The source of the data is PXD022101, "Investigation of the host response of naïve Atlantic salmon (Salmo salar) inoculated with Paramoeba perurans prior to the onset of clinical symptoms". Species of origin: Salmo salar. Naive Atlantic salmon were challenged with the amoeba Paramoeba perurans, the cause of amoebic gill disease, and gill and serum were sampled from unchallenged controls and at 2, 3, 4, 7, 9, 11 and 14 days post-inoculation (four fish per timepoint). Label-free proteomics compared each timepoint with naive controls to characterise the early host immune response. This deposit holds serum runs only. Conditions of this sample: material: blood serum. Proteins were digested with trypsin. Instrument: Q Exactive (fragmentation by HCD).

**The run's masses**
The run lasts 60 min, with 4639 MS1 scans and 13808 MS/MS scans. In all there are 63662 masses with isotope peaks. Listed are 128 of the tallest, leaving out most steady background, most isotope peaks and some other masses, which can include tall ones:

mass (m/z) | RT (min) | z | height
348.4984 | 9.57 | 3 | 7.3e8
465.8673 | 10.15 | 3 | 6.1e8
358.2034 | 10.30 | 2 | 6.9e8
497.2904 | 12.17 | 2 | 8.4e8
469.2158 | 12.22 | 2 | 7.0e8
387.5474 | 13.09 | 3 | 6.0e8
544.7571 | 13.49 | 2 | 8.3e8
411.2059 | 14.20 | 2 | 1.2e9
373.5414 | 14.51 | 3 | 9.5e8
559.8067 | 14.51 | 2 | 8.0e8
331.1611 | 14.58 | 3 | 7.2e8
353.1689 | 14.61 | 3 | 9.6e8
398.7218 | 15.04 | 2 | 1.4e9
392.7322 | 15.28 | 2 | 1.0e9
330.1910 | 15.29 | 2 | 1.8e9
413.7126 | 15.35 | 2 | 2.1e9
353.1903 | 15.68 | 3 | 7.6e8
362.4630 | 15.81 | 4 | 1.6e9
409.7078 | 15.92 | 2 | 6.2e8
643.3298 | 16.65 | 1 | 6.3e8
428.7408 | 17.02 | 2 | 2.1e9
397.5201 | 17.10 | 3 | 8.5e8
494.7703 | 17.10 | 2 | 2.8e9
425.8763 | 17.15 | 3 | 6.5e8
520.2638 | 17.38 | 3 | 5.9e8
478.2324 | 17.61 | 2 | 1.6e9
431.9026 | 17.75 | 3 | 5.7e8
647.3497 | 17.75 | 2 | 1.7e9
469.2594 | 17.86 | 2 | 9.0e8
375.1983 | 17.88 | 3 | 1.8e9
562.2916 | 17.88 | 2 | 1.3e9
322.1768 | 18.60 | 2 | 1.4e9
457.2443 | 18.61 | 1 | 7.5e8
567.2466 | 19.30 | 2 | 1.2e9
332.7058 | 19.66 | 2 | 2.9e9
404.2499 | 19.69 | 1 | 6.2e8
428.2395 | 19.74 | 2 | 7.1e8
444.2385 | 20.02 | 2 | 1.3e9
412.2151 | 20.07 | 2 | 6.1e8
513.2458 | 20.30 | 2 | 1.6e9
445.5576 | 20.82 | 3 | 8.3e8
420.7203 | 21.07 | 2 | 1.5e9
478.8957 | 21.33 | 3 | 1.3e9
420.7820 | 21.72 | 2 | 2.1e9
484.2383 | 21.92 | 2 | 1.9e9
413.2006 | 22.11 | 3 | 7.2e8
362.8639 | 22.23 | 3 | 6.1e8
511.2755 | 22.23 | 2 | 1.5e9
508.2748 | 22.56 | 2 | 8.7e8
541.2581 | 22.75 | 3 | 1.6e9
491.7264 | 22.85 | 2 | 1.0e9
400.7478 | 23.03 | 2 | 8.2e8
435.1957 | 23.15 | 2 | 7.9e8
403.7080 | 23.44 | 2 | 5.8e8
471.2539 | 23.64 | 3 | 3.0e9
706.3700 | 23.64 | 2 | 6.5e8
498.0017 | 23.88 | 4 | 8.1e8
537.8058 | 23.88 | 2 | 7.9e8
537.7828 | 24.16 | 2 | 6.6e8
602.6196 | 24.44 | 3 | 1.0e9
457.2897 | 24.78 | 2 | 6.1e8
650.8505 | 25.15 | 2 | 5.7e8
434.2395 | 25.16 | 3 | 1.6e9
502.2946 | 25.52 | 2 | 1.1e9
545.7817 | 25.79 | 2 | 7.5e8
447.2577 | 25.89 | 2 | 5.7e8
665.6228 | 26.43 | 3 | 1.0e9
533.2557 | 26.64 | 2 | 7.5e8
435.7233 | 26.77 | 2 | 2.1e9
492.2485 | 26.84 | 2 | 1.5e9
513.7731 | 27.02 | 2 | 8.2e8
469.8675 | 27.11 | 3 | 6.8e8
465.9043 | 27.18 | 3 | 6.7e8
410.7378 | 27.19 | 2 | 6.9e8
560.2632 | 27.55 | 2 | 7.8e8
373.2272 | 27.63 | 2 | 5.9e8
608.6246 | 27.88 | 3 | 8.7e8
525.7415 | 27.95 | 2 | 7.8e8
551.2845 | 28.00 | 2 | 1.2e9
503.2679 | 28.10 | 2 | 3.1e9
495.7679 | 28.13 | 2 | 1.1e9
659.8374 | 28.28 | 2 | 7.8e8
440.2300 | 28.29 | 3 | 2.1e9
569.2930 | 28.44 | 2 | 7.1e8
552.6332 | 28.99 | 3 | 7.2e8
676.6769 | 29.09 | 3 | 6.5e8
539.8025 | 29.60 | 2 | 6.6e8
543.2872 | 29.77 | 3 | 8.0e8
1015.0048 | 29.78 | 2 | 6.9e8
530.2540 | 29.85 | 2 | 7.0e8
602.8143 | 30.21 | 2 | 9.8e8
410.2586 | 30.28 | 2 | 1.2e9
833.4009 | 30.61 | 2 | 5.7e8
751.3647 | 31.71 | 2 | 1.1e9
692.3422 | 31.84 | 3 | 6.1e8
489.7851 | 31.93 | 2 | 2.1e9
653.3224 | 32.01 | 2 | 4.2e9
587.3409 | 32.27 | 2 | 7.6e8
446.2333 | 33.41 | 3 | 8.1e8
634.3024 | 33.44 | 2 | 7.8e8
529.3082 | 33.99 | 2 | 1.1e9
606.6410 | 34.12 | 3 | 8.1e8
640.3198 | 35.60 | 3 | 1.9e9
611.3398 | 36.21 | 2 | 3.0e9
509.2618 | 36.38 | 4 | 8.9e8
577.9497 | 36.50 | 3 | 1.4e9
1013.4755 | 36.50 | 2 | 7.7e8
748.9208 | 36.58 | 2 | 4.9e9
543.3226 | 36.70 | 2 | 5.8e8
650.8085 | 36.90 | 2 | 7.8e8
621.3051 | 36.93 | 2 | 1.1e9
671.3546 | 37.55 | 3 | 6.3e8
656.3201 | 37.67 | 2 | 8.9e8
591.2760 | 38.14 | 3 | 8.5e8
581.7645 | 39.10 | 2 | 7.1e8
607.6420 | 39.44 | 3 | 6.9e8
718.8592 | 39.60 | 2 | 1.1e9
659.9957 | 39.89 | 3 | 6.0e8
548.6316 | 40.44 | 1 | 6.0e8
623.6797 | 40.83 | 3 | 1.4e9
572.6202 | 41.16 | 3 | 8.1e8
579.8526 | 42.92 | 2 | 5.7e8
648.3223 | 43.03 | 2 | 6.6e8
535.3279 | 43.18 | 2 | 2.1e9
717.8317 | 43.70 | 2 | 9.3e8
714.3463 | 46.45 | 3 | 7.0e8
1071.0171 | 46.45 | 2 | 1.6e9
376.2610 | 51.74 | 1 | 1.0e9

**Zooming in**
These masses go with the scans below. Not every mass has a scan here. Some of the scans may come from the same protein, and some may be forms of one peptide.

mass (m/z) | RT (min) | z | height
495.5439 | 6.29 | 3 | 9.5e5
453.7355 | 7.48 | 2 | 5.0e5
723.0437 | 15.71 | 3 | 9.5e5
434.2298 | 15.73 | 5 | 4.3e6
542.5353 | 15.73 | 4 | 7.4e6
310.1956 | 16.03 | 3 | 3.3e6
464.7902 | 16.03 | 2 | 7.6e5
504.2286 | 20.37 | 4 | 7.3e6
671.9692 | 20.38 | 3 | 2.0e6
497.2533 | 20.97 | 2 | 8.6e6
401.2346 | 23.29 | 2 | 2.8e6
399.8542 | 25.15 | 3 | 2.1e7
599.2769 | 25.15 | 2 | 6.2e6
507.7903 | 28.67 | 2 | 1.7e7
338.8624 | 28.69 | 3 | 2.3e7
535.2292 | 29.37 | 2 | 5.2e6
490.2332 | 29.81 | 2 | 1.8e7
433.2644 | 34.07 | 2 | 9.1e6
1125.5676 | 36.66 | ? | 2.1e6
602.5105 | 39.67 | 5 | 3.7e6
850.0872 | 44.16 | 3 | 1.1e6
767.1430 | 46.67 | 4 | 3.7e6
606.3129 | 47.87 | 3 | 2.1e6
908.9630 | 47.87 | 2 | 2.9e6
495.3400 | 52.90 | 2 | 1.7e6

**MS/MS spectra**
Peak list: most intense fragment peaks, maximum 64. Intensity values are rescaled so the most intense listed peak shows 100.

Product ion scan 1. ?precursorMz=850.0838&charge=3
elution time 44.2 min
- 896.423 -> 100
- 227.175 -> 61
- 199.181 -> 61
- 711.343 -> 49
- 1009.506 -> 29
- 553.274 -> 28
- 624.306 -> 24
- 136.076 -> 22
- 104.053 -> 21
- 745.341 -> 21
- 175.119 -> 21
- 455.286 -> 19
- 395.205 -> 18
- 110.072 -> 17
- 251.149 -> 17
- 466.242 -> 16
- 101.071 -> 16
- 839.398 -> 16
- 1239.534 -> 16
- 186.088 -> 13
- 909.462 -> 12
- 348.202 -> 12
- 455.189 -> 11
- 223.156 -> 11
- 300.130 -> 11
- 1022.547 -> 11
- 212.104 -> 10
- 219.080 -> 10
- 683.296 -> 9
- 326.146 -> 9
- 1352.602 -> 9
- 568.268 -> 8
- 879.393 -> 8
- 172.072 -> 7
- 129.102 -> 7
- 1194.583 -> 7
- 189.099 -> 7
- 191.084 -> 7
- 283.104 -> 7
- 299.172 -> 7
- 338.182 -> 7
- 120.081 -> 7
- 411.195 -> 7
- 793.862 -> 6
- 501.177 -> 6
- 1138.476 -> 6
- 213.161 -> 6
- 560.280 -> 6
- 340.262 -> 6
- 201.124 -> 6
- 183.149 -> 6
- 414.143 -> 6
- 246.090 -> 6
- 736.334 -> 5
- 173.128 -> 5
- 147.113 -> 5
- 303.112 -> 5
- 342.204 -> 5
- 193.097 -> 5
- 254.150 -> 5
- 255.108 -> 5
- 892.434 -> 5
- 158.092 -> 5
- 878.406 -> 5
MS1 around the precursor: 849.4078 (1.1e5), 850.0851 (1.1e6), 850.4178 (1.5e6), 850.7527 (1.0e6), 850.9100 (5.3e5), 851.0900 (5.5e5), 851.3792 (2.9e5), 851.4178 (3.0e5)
Peak annotations:
175.12  y1
338.18  y2
395.21  y3
466.24  y4
553.27  y5
624.31  y6
711.34  y7
839.40  y8
896.42  y9
1009.51  y10
1194.58  y12
227.18  b2
340.26  b3
455.29  b4
909.46  b8
1022.55  b9
158.09  y1-NH3
411.20  y8-H2O^2
878.41  y9-H2O
879.39  y9-NH3
560.28  y11-H2O^2
892.43  b8-NH3
199.18  a2
172.07  internal NG
173.13  internal LS-CO
186.09  internal GQ
191.08  internal SM-CO
201.12  internal LS
212.10  internal PN
219.08  internal SM
246.09  internal MN
299.17  internal GQL
300.13  internal NGQ
303.11  internal MNG
326.15  internal PNN
342.20  internal LLD
455.19  internal PNNE
101.07  immonium Q
104.05  immonium M
136.08  immonium Y
Likeliest peptide: LLLDPNNELSMNGQLGQSASAGYR (almost certain)
Protein: Inter-alpha-trypsin inhibitor heavy chain H3 isoform X1 (LOC106565161, A0A1S3L906)

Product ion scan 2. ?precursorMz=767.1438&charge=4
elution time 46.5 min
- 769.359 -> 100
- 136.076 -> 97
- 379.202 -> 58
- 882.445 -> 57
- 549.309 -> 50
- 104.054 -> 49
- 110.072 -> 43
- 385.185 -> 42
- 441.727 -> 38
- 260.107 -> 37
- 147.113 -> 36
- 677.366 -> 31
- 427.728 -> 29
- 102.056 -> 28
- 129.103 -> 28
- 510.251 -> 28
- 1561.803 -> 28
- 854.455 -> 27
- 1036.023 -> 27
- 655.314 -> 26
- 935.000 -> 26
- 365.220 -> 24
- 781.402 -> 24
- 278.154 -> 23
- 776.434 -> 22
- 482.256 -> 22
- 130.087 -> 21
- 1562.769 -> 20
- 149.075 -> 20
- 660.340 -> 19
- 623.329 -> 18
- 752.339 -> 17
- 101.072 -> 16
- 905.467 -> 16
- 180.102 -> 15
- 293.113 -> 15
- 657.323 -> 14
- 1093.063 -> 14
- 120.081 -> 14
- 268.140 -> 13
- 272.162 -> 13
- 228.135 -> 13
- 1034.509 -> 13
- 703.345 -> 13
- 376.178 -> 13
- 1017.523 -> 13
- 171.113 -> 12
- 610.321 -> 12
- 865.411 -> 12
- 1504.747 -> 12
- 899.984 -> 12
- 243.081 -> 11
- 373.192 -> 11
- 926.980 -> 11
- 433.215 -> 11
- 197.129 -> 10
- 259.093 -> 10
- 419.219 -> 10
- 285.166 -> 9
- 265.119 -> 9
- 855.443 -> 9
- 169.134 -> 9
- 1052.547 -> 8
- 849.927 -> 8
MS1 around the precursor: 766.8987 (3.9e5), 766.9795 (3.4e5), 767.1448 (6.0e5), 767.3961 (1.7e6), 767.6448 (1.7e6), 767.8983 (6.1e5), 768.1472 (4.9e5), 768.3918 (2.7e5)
Peak annotations:
147.11  y1
278.15  y2
379.20  y3
549.31  y5
677.37  y6
776.43  y7
905.47  y8
1034.51  y9
1561.80  y14
781.40  y14^2
1036.02  y19^2
285.17  b2
655.31  b6
769.36  b7
385.19  b7^2
882.45  b8
441.73  b8^2
1052.55  b10
935.00  b18^2
129.10  y1-H2O
130.09  y1-NH3
660.34  y6-NH3
268.14  b2-NH3
752.34  b7-NH3
376.18  b7-H2O^2
865.41  b8-NH3
433.22  b8-NH3^2
101.07  a1
169.13  internal PV-CO
171.11  internal IG
197.13  internal PV
228.14  internal NI
259.09  internal EE
265.12  internal YE-CO
272.16  internal GIT
293.11  internal YE
365.22  internal PPVA
373.19  internal GIMA
657.32  internal PPVAYE
102.06  immonium E
104.05  immonium M
110.07  immonium H
136.08  immonium Y
Likeliest peptide: QRPTGDNIIGIMAHPPVAYEEVQGITMK (almost certain)
Protein: Inter-alpha-trypsin inhibitor heavy chain H3 isoform X1 (LOC106565161, A0A1S3L906)

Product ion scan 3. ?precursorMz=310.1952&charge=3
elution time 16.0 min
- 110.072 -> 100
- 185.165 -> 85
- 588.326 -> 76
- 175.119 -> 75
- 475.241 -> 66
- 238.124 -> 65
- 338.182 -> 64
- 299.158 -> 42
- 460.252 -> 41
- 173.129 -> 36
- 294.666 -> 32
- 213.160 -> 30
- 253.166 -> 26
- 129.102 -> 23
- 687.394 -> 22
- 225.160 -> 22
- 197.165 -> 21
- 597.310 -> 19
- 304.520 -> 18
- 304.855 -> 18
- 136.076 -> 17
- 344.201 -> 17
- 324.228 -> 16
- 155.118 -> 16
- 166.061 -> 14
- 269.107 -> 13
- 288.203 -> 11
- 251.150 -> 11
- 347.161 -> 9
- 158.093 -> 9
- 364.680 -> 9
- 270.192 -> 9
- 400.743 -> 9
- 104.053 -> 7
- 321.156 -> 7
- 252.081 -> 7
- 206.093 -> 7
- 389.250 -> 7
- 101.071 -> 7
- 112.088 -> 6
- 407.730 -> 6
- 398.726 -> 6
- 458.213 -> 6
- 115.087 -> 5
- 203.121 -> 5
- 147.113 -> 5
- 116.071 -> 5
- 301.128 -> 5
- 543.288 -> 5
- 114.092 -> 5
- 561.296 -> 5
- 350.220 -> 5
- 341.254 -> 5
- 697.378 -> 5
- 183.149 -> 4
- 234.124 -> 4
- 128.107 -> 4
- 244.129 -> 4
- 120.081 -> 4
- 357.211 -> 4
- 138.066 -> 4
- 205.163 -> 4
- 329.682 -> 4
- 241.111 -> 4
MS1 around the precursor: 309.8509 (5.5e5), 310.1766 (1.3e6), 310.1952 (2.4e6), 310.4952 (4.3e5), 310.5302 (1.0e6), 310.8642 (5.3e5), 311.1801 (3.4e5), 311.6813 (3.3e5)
Peak annotations:
175.12  y1
338.18  y2
475.24  y3
238.12  y3^2
588.33  y4
294.67  y4^2
687.39  y5
344.20  y5^2
400.74  y6^2
341.25  b3
158.09  y1-NH3
321.16  y2-NH3
458.21  y3-NH3
225.16  b2-NH3
324.23  b3-NH3
304.52  parent-NH3^3
185.17  internal IV-CO
213.16  internal IV
251.15  internal IH
301.13  internal HY
350.22  internal VIH
110.07  immonium H
112.09  immonium R-NH3
136.08  immonium Y
304.86  parent-NH3^3 M+1
Likeliest peptide: KIVIHYR (almost certain)
Protein: Inter-alpha-trypsin inhibitor heavy chain H3 isoform X1 (LOC106565161, A0A1S3L906)

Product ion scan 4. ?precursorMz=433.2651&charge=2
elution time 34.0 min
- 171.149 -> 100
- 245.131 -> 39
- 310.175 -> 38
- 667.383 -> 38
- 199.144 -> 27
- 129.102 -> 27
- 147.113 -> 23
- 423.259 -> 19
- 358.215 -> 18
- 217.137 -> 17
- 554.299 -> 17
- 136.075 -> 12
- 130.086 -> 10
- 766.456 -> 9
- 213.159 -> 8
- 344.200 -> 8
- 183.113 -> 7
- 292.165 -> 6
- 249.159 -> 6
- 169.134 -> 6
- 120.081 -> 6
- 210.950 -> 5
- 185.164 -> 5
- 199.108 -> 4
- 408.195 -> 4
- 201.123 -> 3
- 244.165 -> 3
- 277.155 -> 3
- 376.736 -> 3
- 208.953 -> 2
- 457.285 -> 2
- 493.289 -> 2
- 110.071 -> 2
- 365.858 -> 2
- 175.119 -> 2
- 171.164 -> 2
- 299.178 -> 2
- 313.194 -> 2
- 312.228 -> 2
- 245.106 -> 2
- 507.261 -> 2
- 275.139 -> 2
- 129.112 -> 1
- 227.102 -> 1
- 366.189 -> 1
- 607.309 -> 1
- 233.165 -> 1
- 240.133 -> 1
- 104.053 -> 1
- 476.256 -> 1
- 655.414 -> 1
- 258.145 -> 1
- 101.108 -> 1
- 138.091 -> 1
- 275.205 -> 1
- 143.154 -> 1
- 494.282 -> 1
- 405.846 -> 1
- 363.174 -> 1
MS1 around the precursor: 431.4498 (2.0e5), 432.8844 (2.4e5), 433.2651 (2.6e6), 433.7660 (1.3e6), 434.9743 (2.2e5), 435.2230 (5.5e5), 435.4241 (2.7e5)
Peak annotations:
147.11  y1
310.18  y2
423.26  y3
554.30  y4
667.38  y5
766.46  y6
199.14  b2
312.23  b3
129.10  y1-H2O
130.09  y1-NH3
292.17  y2-H2O
171.15  a2
185.16  internal VI-CO
213.16  internal VI
217.14  internal IM-CO
245.13  internal IM
249.16  internal LY-CO
277.16  internal LY
344.20  internal VIM
358.22  internal IML
408.20  internal MLY
457.29  internal VIML
101.11  immonium K
104.05  immonium M
136.08  immonium Y
Likeliest peptide: VVIMLYK (almost certain)
Protein: Inter-alpha-trypsin inhibitor heavy chain H3 isoform X1 (LOC106565161, A0A1S3L906)

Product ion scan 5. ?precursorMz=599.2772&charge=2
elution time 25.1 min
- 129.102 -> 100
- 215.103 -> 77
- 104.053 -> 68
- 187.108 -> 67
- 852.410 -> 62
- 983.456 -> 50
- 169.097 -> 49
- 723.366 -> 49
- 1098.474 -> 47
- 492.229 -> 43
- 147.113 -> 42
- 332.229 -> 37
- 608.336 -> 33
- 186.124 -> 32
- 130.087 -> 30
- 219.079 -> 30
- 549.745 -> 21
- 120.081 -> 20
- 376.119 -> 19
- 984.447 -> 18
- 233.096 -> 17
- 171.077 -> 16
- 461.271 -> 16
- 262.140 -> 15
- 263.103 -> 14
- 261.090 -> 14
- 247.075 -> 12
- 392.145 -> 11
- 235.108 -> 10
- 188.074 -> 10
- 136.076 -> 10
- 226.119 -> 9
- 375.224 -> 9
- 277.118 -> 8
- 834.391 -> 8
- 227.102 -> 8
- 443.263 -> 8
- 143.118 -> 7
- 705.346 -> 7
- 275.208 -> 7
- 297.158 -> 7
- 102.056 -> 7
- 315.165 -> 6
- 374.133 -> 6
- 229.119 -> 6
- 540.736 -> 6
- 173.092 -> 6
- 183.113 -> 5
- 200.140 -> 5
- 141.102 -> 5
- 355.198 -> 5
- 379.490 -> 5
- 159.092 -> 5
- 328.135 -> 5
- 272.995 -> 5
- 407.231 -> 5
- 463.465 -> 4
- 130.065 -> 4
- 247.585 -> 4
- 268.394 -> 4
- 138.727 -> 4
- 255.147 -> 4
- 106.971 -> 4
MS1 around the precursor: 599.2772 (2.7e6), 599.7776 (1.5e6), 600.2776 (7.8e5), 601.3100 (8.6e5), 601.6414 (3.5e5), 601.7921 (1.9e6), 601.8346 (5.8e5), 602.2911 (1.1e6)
Peak annotations:
147.11  y1
275.21  y2
332.23  y3
461.27  y4
608.34  y5
723.37  y6
852.41  y7
983.46  y8
492.23  y8^2
1098.47  y9
549.75  y9^2
215.10  b2
129.10  y1-H2O
130.09  y1-NH3
443.26  y4-H2O
834.39  y7-H2O
540.74  y9-H2O^2
328.14  b3-H2O
187.11  a2
186.12  internal GK
219.08  internal DM-CO
233.10  internal ME-CO
235.11  internal DF-CO
247.08  internal DM
261.09  internal ME
263.10  internal DF
277.12  internal FE
297.16  internal EGK-H2O
315.17  internal EGK
374.13  internal EDF-H2O
376.12  internal DME
392.15  internal EDF
102.06  immonium E
104.05  immonium M
120.08  immonium F
Likeliest peptide: VDMEDFEGKK (almost certain)
Protein: Microfibril-associated glycoprotein 4 isoform X2 (LOC106591551, A0A1S3QFM1)

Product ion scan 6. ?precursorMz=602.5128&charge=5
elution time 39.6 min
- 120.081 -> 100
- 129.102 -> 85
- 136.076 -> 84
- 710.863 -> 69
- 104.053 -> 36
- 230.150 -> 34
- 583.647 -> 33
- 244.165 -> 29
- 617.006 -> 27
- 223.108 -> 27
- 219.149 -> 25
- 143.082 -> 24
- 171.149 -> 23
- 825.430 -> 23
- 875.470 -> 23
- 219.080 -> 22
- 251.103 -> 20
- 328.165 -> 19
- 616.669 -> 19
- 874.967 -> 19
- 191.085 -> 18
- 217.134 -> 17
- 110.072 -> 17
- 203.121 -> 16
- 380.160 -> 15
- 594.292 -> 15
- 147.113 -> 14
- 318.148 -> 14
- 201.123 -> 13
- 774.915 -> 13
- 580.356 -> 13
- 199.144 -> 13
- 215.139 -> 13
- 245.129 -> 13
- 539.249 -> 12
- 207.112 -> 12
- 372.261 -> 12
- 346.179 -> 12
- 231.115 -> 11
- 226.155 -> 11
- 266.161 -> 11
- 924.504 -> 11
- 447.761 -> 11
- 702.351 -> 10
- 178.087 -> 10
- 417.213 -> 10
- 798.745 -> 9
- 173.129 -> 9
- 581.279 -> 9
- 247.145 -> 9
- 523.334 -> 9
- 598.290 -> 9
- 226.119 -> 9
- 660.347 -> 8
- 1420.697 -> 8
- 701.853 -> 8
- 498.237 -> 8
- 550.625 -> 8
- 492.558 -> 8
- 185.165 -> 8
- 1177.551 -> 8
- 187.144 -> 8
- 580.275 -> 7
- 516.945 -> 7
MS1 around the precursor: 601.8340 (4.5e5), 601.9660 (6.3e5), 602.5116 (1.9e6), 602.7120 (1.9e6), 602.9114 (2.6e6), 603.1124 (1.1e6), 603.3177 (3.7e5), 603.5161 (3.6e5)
Peak annotations:
147.11  y1
244.17  y2
372.26  y3
580.36  y5
447.76  y8^2
710.86  y13^2
774.92  y14^2
516.95  y14^3
825.43  y15^2
550.63  y15^3
874.97  y16^2
583.65  y16^3
924.50  y17^2
616.67  y17^3
660.35  y18^3
251.10  b2
598.29  b5
129.10  y1-H2O
226.16  y2-H2O
701.85  y13-H2O^2
702.35  y13-NH3^2
380.16  b3-H2O
580.28  b5-H2O
223.11  a2
171.15  internal VV-CO
173.13  internal VT-CO
191.09  internal SM-CO
199.14  internal VV
201.12  internal VT
203.12  internal MV-CO
217.13  internal PF-CO
219.08  internal SM
219.15  internal FV-CO
226.12  internal PQ
230.15  internal TK
231.12  internal MV
245.13  internal PF
247.15  internal FV
266.16  internal HK
318.15  internal SMV
328.17  internal TPF-H2O
346.18  internal TPF
417.21  internal SMVV
104.05  immonium M
110.07  immonium H
120.08  immonium F
136.08  immonium Y
617.01  y17^3 M+1
875.47  y16^2 M+1
Likeliest peptide: YSFVTPFTSMVVTKPQGEDSQVAHKPK (highly likely)
Protein: Inter-alpha-trypsin inhibitor heavy chain H3 isoform X1 (LOC106565161, A0A1S3L906)

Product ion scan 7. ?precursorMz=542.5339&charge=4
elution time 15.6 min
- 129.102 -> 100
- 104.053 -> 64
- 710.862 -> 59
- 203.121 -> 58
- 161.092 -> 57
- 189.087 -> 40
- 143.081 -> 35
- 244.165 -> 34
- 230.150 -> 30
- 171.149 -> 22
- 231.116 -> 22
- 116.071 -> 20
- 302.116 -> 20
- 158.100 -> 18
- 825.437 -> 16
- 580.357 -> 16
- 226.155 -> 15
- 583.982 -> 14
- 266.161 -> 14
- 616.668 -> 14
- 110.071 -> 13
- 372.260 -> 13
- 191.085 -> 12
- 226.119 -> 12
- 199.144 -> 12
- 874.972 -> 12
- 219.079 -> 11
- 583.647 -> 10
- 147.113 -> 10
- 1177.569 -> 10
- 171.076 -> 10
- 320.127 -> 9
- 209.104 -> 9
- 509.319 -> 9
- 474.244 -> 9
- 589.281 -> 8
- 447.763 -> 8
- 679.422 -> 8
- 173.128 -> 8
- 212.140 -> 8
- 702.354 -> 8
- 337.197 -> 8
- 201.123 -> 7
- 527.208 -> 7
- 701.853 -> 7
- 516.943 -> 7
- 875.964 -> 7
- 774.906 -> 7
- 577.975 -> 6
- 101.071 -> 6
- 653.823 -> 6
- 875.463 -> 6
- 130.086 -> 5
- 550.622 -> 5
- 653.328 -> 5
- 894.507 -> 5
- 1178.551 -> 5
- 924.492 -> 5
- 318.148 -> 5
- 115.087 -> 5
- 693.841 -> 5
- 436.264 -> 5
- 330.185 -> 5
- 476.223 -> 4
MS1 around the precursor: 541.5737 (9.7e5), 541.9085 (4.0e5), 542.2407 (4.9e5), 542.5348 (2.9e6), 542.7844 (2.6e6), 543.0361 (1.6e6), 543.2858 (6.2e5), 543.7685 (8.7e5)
Compared with scan 6, the neutral mass is about 841.42 Da lighter. Recurring here: that scan's y14^2, y14^3, y15^2, y15^3, y16^2, y16^3, y17^2 and y17^3.
Peak annotations:
147.11  y1
244.17  y2
372.26  y3
509.32  y4
580.36  y5
679.42  y6
894.51  y8
447.76  y8^2
710.86  y13^2
474.24  y13^3
774.91  y14^2
516.94  y14^3
825.44  y15^2
550.62  y15^3
874.97  y16^2
583.65  y16^3
924.49  y17^2
616.67  y17^3
189.09  b2
320.13  b3
129.10  y1-H2O
130.09  y1-NH3
226.16  y2-H2O
653.33  y12-H2O^2
653.82  y12-NH3^2
701.85  y13-H2O^2
702.35  y13-NH3^2
171.08  b2-H2O
302.12  b3-H2O
161.09  a2
171.15  internal VV-CO
173.13  internal VT-CO
191.09  internal SM-CO
199.14  internal VV
201.12  internal VT
203.12  internal MV-CO
209.10  internal AH
212.14  internal TK-H2O
219.08  internal SM
226.12  internal PQ
230.15  internal TK
231.12  internal MV
266.16  internal HK
318.15  internal SMV
330.19  internal MVV
337.20  internal AHK
436.26  internal VAHK
527.21  internal PQGED
101.07  immonium Q
104.05  immonium M
110.07  immonium H
583.98  y16^3 M+1
Likeliest peptide: TSMVVTKPQGEDSQVAHKPK (almost certain)
Protein: Inter-alpha-trypsin inhibitor heavy chain H3 isoform X1 (LOC106565161, A0A1S3L906)

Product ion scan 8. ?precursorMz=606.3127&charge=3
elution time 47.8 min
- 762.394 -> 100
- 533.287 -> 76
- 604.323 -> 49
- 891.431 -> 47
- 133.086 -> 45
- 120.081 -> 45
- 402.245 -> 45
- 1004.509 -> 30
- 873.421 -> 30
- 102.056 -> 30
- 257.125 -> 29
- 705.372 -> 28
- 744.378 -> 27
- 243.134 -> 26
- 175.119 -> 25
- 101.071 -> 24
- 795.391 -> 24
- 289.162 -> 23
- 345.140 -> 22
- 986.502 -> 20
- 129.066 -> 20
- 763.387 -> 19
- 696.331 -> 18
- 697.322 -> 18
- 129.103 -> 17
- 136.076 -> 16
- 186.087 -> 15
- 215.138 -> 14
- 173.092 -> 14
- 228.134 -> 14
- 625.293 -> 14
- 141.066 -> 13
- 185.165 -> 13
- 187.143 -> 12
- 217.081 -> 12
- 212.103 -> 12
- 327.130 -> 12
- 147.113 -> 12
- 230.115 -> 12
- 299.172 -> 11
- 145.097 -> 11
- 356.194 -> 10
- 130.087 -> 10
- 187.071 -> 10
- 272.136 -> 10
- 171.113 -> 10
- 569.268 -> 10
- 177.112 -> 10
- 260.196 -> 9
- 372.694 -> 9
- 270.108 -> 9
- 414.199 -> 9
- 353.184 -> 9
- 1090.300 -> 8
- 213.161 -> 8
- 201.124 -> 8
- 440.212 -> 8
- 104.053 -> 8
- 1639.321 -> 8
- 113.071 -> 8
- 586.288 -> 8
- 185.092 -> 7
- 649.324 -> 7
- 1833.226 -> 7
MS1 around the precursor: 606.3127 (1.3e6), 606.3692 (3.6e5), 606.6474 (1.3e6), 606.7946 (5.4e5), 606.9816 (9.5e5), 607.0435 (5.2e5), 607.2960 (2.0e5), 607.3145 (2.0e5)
Peak annotations:
175.12  y1
289.16  y2
402.25  y3
533.29  y4
604.32  y5
705.37  y6
353.18  y6^2
762.39  y7
891.43  y8
1004.51  y9
129.07  b2
230.12  b3
345.14  b4
272.14  y2-NH3
744.38  y7-H2O
372.69  y7-H2O^2
873.42  y8-H2O
986.50  y9-H2O
212.10  b3-H2O
327.13  b4-H2O
440.21  b5-H2O
625.29  b7-H2O
696.33  b8-H2O
697.32  b8-NH3
795.39  b9-H2O
101.07  a2
145.10  internal AT-CO
171.11  internal AV
173.09  internal AT
185.17  internal VL-CO
186.09  internal NA
187.07  internal EG
213.16  internal VL
215.14  internal LE-CO
217.08  internal TD
228.13  internal IN
243.13  internal LE
257.13  internal NAA
299.17  internal INA
356.19  internal NAAV
414.20  internal DINA
102.06  immonium E
104.05  immonium M
Likeliest peptide: GATDINAAVLEGTAMLNR (almost certain)
Protein: Inter-alpha-trypsin inhibitor heavy chain H3 isoform X1 (LOC106565161, A0A1S3L906)

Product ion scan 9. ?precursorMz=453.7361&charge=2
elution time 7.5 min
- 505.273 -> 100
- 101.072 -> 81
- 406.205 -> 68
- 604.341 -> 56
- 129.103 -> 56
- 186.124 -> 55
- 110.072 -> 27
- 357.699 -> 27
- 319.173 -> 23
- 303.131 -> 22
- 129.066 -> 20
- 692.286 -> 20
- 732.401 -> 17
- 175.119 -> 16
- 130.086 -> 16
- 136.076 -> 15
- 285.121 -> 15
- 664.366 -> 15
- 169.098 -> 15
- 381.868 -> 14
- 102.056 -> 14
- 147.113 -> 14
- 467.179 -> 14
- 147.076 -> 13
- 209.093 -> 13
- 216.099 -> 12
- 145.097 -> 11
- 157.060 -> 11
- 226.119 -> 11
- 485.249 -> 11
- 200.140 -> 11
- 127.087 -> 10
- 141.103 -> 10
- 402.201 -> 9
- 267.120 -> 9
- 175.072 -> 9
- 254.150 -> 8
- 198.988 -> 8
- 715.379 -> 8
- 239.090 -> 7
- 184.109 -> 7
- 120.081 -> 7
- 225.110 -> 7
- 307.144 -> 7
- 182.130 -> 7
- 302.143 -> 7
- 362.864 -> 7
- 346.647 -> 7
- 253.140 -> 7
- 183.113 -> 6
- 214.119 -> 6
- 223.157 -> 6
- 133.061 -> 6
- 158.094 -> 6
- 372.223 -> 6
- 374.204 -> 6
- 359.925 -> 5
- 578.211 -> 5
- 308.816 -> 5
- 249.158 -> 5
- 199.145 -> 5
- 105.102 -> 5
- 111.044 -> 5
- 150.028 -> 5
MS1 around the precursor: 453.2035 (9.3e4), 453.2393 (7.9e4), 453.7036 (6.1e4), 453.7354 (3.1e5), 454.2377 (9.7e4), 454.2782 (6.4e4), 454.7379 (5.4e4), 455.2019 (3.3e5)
Peak annotations:
175.12  y1
319.17  y3
406.21  y4
505.27  y5
253.14  y5^2
604.34  y6
732.40  y7
175.07  b2
303.13  b3
402.20  b4
158.09  y1-NH3
302.14  y3-NH3
715.38  y7-NH3
357.70  y7-H2O^2
157.06  b2-H2O
285.12  b3-H2O
147.08  a2
374.20  a4
101.07  immonium Q
Likeliest peptide: SSQVVSGSR (almost certain)
Protein: Inter-alpha-trypsin inhibitor heavy chain H3 isoform X1 (LOC106565161, A0A1S3L906)

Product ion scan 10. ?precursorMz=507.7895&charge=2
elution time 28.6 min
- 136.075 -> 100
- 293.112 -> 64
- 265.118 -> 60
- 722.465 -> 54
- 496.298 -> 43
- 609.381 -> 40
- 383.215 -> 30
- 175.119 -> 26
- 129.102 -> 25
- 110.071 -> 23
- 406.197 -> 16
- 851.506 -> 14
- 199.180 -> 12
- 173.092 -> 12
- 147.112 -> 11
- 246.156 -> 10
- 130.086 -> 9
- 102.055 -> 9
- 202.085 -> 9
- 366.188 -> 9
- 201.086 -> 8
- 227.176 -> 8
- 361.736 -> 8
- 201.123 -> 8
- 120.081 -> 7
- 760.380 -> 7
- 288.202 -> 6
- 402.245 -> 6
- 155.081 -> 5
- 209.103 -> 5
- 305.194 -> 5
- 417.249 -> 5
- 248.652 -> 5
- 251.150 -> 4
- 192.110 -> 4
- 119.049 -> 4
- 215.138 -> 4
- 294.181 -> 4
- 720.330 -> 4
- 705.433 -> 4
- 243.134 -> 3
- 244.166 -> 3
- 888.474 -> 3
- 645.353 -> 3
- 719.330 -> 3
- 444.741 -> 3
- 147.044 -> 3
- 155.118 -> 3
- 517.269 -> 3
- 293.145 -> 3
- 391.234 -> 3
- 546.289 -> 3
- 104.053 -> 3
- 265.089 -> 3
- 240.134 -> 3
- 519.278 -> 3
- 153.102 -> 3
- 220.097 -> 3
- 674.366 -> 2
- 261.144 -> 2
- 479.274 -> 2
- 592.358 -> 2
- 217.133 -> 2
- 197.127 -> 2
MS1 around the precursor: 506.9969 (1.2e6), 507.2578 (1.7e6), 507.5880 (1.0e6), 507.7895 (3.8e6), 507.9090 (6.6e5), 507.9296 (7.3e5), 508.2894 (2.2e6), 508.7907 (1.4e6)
Peak annotations:
175.12  y1
246.16  y2
383.22  y3
496.30  y4
248.65  y4^2
609.38  y5
305.19  y5^2
722.47  y6
361.74  y6^2
851.51  y7
293.11  b2
406.20  b3
519.28  b4
366.19  y3-NH3
479.27  y4-NH3
592.36  y5-NH3
705.43  y6-NH3
417.25  y7-H2O^2
265.12  a2
199.18  internal LL-CO
209.10  internal HA
215.14  internal EL-CO
227.18  internal LL
243.13  internal EL
251.15  internal IH
102.06  immonium E
110.07  immonium H
136.08  immonium Y
Likeliest peptide: YELLIHAR (almost certain)
Protein: Inter-alpha-trypsin inhibitor heavy chain H3 isoform X1 (LOC106565161, A0A1S3L906)

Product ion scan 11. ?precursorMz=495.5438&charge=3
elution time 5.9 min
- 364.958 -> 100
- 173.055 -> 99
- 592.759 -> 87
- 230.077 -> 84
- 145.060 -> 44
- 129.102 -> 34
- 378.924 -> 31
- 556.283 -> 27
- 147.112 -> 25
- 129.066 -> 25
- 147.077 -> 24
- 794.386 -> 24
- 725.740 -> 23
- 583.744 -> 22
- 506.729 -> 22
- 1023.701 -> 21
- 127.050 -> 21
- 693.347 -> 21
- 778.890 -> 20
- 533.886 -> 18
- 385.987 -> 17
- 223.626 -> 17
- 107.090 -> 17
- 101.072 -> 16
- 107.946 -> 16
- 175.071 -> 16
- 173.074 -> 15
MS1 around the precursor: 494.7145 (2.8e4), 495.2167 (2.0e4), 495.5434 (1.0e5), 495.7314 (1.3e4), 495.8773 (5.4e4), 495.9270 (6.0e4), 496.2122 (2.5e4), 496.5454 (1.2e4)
Peak annotations:
147.11  y1
556.28  y5
693.35  y6
794.39  y7
506.73  y9^2
592.76  y11^2
173.06  b2
230.08  b3
129.10  y1-H2O
145.06  a2
129.07  internal GA
101.07  immonium Q
Likeliest peptide: DGGAGDSMTHHSGQK (almost certain)
Protein: Microfibril-associated glycoprotein 4 isoform X2 (LOC106591551, A0A1S3QFM1)

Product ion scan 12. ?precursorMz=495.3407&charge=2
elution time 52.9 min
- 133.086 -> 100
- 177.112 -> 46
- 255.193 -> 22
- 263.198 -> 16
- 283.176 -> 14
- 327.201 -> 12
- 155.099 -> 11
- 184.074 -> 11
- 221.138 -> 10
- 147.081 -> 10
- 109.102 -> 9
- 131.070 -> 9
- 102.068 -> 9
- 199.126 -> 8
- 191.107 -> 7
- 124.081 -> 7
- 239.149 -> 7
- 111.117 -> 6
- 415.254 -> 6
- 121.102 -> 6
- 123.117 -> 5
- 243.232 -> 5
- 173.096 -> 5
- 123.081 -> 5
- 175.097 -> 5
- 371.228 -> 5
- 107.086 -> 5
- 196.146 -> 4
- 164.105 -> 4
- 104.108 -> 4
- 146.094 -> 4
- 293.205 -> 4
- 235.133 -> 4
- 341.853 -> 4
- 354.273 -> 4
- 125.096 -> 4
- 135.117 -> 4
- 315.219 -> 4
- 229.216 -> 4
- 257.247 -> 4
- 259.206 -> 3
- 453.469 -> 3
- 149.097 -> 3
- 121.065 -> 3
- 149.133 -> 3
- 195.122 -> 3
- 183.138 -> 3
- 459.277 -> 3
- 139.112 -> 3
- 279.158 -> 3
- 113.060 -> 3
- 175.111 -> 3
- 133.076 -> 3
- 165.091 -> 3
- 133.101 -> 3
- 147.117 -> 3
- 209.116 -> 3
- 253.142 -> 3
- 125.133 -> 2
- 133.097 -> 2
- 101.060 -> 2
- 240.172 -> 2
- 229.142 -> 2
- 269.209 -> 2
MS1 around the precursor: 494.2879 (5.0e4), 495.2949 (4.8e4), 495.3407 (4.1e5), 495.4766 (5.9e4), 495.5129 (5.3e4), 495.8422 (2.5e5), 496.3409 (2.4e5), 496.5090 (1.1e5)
Peak annotations: nothing assigned
Likeliest peptide: no reliable match

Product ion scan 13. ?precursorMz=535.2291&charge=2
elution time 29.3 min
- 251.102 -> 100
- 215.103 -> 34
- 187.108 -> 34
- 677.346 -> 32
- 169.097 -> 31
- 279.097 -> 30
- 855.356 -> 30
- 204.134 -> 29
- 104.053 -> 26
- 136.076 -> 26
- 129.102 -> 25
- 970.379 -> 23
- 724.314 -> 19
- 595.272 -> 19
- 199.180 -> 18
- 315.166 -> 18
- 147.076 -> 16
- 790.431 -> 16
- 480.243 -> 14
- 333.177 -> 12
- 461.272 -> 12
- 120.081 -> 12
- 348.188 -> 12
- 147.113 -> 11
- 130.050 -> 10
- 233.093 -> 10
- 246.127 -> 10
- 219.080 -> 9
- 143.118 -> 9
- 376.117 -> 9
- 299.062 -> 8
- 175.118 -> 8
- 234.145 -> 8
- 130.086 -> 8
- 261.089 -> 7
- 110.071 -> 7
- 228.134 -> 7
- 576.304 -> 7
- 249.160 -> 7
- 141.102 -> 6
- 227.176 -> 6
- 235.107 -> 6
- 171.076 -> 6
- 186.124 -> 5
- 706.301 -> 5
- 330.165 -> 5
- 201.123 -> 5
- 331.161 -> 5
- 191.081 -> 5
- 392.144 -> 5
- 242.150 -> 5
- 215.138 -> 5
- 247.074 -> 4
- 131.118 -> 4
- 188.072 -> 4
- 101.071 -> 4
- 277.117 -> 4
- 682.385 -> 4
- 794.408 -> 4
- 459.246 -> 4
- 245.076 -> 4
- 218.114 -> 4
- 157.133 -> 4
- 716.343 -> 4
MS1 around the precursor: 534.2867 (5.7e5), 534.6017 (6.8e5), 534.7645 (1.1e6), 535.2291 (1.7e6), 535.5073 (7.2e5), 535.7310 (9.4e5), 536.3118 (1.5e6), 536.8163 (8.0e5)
Against scan 5, this peptide measures about 128.10 Da lighter. Shared peaks include that scan's b2 and y1. Moved by the same mass: that scan's y3 to 204.13 (y2 here), y4 to 333.18 (y3 here), y5 to 480.24 (y4 here), y6 to 595.27 (y5 here), y7 to 724.31 (y6 here).
Peak annotations:
147.11  y1
204.13  y2
333.18  y3
480.24  y4
595.27  y5
724.31  y6
855.36  y7
970.38  y8
215.10  b2
129.10  y1-H2O
130.09  y1-NH3
186.12  y2-H2O
315.17  y3-H2O
706.30  y6-H2O
187.11  a2
376.12  internal DME
392.14  internal EDF
104.05  immonium M
120.08  immonium F
Likeliest peptide: VDMEDFEGK (almost certain)
Protein: Microfibril-associated glycoprotein 4 isoform X2 (LOC106591551, A0A1S3QFM1)

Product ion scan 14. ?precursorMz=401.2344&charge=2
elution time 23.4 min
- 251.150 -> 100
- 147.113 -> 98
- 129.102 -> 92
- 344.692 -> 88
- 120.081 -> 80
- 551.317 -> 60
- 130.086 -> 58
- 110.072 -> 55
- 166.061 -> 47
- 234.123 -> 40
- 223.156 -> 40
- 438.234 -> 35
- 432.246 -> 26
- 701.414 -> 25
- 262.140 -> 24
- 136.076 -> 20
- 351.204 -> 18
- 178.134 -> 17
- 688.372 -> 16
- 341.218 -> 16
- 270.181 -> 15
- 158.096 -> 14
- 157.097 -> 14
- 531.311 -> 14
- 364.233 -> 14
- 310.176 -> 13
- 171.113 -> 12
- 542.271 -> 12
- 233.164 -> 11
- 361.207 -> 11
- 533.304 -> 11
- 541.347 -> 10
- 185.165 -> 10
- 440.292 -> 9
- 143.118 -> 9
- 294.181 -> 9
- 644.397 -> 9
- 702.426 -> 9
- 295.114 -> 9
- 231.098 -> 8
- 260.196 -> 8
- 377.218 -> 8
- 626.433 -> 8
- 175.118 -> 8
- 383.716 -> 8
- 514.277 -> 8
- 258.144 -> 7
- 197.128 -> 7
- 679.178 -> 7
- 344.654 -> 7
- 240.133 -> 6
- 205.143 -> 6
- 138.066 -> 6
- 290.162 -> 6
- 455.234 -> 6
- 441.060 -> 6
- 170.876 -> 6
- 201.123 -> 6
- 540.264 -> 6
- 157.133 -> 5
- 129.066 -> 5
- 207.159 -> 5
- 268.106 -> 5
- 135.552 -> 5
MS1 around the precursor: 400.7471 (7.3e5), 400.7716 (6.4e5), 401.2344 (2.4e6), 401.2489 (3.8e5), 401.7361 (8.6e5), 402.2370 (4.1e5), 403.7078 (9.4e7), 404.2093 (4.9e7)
Peak annotations:
147.11  y1
294.18  y2
351.20  y3
438.23  y4
551.32  y5
688.37  y6
344.69  y6^2
251.15  b2
364.23  b3
129.10  y1-H2O
130.09  y1-NH3
533.30  y5-H2O
223.16  a2
201.12  internal LS
240.13  internal LSG-H2O
258.14  internal LSG
110.07  immonium H
120.08  immonium F
Likeliest peptide: LHLSGFK (almost certain)
Protein: Microfibril-associated glycoprotein 4 (MFAP4, B5XCK0)
Probably co-isolated: VGLVAVDK (2+), giving b2 157.10, y2 262.14, b3 270.18, y3 361.21, y4 432.25, y5 531.31, y6 644.40, y7 701.41

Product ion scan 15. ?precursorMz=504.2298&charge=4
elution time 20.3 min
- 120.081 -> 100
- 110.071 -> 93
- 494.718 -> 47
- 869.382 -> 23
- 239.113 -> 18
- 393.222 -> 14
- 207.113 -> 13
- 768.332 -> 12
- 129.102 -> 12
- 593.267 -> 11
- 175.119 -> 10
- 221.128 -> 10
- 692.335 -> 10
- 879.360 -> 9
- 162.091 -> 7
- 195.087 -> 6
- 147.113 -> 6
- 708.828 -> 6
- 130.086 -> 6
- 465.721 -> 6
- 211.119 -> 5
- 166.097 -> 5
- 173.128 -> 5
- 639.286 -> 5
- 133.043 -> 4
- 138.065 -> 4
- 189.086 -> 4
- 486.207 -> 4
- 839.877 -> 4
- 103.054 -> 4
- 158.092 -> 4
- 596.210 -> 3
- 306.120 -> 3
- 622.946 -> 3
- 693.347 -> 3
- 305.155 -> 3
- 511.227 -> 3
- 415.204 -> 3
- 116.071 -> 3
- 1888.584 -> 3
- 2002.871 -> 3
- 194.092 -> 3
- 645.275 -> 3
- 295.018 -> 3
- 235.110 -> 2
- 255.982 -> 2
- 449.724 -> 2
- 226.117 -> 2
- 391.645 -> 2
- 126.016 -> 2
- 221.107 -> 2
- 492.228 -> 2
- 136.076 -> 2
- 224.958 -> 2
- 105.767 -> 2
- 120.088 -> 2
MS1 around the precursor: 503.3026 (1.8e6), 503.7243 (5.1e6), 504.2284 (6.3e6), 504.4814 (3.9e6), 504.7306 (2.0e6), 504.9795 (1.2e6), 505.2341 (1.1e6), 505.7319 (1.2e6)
Peak annotations:
147.11  y1
492.23  y4
593.27  y5
692.34  y6
415.20  y7^2
465.72  y8^2
708.83  y12^2
511.23  y13^3
839.88  y14^2
622.95  y16^3
235.11  b2
129.10  y1-H2O
130.09  y1-NH3
207.11  a2
189.09  internal ST
211.12  internal TH-CO
239.11  internal TH
110.07  immonium H
120.08  immonium F
133.04  immonium C(cam)
Likeliest peptide: FSTFDKDQDTHVTNC[Carbamidomethyl]AK (almost certain)
Protein: Microfibril-associated glycoprotein 4 (MFAP4, B5XCK0)

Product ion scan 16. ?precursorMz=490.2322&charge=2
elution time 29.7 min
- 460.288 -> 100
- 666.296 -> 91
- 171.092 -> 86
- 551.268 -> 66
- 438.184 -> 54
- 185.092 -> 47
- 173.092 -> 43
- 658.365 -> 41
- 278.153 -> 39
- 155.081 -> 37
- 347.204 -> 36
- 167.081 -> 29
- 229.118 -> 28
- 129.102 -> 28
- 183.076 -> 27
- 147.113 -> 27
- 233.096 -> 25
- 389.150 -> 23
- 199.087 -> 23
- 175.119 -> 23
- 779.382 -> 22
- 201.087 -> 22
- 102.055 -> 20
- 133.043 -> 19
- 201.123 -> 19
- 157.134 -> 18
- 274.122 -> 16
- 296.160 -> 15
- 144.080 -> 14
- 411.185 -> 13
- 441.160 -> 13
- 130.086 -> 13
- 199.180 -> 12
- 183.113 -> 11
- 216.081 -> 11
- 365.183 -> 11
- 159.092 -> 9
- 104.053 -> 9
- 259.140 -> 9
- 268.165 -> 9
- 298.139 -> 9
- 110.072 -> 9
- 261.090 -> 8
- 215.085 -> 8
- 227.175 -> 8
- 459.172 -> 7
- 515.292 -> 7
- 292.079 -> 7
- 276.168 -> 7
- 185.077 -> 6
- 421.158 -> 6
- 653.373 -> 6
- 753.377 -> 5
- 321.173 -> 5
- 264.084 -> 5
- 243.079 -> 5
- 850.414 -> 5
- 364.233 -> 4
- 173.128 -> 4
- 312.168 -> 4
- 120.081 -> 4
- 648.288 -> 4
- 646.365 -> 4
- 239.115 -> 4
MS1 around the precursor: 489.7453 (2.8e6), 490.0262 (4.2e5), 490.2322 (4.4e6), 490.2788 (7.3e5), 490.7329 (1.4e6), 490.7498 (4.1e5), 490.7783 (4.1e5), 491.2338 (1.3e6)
Peak annotations:
147.11  y1
278.15  y2
438.18  y3
551.27  y4
666.30  y5
779.38  y6
850.41  y7
201.09  b2
129.10  y1-H2O
130.09  y1-NH3
421.16  y3-NH3
648.29  y5-H2O
183.08  b2-H2O
296.16  b3-H2O
411.19  b4-H2O
102.06  a1
173.09  a2
389.15  internal DLC[Carbamidomethyl]
104.05  immonium M
133.04  immonium C(cam)
Likeliest peptide: EALDLC[Carbamidomethyl]MK (almost certain)
Protein: Inter-alpha-trypsin inhibitor heavy chain H3 isoform X1 (LOC106565161, A0A1S3L906)

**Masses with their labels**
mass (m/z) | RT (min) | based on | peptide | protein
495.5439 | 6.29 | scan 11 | DGGAGDSMTHHSGQK | Microfibril-associated glycoprotein 4 isoform X2 (A0A1S3QFM1)
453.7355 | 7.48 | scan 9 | SSQVVSGSR | Inter-alpha-trypsin inhibitor heavy chain H3 isoform X1 (A0A1S3L906)
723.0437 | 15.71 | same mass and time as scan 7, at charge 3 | TSMVVTKPQGEDSQVAHKPK | Inter-alpha-trypsin inhibitor heavy chain H3 isoform X1 (A0A1S3L906)
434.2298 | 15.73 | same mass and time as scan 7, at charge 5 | TSMVVTKPQGEDSQVAHKPK | Inter-alpha-trypsin inhibitor heavy chain H3 isoform X1 (A0A1S3L906)
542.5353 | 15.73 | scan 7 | TSMVVTKPQGEDSQVAHKPK | Inter-alpha-trypsin inhibitor heavy chain H3 isoform X1 (A0A1S3L906)
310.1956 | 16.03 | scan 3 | KIVIHYR | Inter-alpha-trypsin inhibitor heavy chain H3 isoform X1 (A0A1S3L906)
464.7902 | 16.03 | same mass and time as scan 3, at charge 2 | KIVIHYR | Inter-alpha-trypsin inhibitor heavy chain H3 isoform X1 (A0A1S3L906)
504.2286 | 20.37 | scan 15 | FSTFDKDQDTHVTNC[Carbamidomethyl]AK | MFAP4
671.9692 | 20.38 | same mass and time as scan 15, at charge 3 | FSTFDKDQDTHVTNC[Carbamidomethyl]AK | MFAP4
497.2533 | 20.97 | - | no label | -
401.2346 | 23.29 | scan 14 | LHLSGFK | MFAP4
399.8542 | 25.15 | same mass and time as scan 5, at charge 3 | VDMEDFEGKK | Microfibril-associated glycoprotein 4 isoform X2 (A0A1S3QFM1)
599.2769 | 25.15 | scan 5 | VDMEDFEGKK | Microfibril-associated glycoprotein 4 isoform X2 (A0A1S3QFM1)
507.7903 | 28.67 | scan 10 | YELLIHAR | Inter-alpha-trypsin inhibitor heavy chain H3 isoform X1 (A0A1S3L906)
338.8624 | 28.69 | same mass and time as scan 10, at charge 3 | YELLIHAR | Inter-alpha-trypsin inhibitor heavy chain H3 isoform X1 (A0A1S3L906)
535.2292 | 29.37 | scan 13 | VDMEDFEGK | Microfibril-associated glycoprotein 4 isoform X2 (A0A1S3QFM1)
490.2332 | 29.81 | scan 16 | EALDLC[Carbamidomethyl]MK | Inter-alpha-trypsin inhibitor heavy chain H3 isoform X1 (A0A1S3L906)
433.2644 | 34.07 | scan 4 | VVIMLYK | Inter-alpha-trypsin inhibitor heavy chain H3 isoform X1 (A0A1S3L906)
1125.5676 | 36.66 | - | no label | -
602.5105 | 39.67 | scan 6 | YSFVTPFTSMVVTKPQGEDSQVAHKPK | Inter-alpha-trypsin inhibitor heavy chain H3 isoform X1 (A0A1S3L906)
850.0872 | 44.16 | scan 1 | LLLDPNNELSMNGQLGQSASAGYR | Inter-alpha-trypsin inhibitor heavy chain H3 isoform X1 (A0A1S3L906)
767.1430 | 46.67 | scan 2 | QRPTGDNIIGIMAHPPVAYEEVQGITMK | Inter-alpha-trypsin inhibitor heavy chain H3 isoform X1 (A0A1S3L906)
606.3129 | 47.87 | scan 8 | GATDINAAVLEGTAMLNR | Inter-alpha-trypsin inhibitor heavy chain H3 isoform X1 (A0A1S3L906)
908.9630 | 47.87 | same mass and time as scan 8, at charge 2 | GATDINAAVLEGTAMLNR | Inter-alpha-trypsin inhibitor heavy chain H3 isoform X1 (A0A1S3L906)
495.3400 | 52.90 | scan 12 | no label | -

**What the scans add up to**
- Scans 1, 2, 3, 4, 6, 7, 8, 9, 10 and 16: 10 peptides of Inter-alpha-trypsin inhibitor heavy chain H3 isoform X1 (LOC106565161, A0A1S3L906). These scans cover residues 154-161, 345-362, 558-592, 600-608, 729-759, 813-819 and 832-859 of its 908 residues.
- Scans 5, 11 and 13: 3 peptides of Microfibril-associated glycoprotein 4 isoform X2 (LOC106591551, A0A1S3QFM1). These scans cover residues 116-125 and 151-165 of its 237 residues.
- Scans 14 and 15: 2 peptides of Microfibril-associated glycoprotein 4 (MFAP4, B5XCK0). These scans cover residues 148-154 and 170-186 of its 240 residues.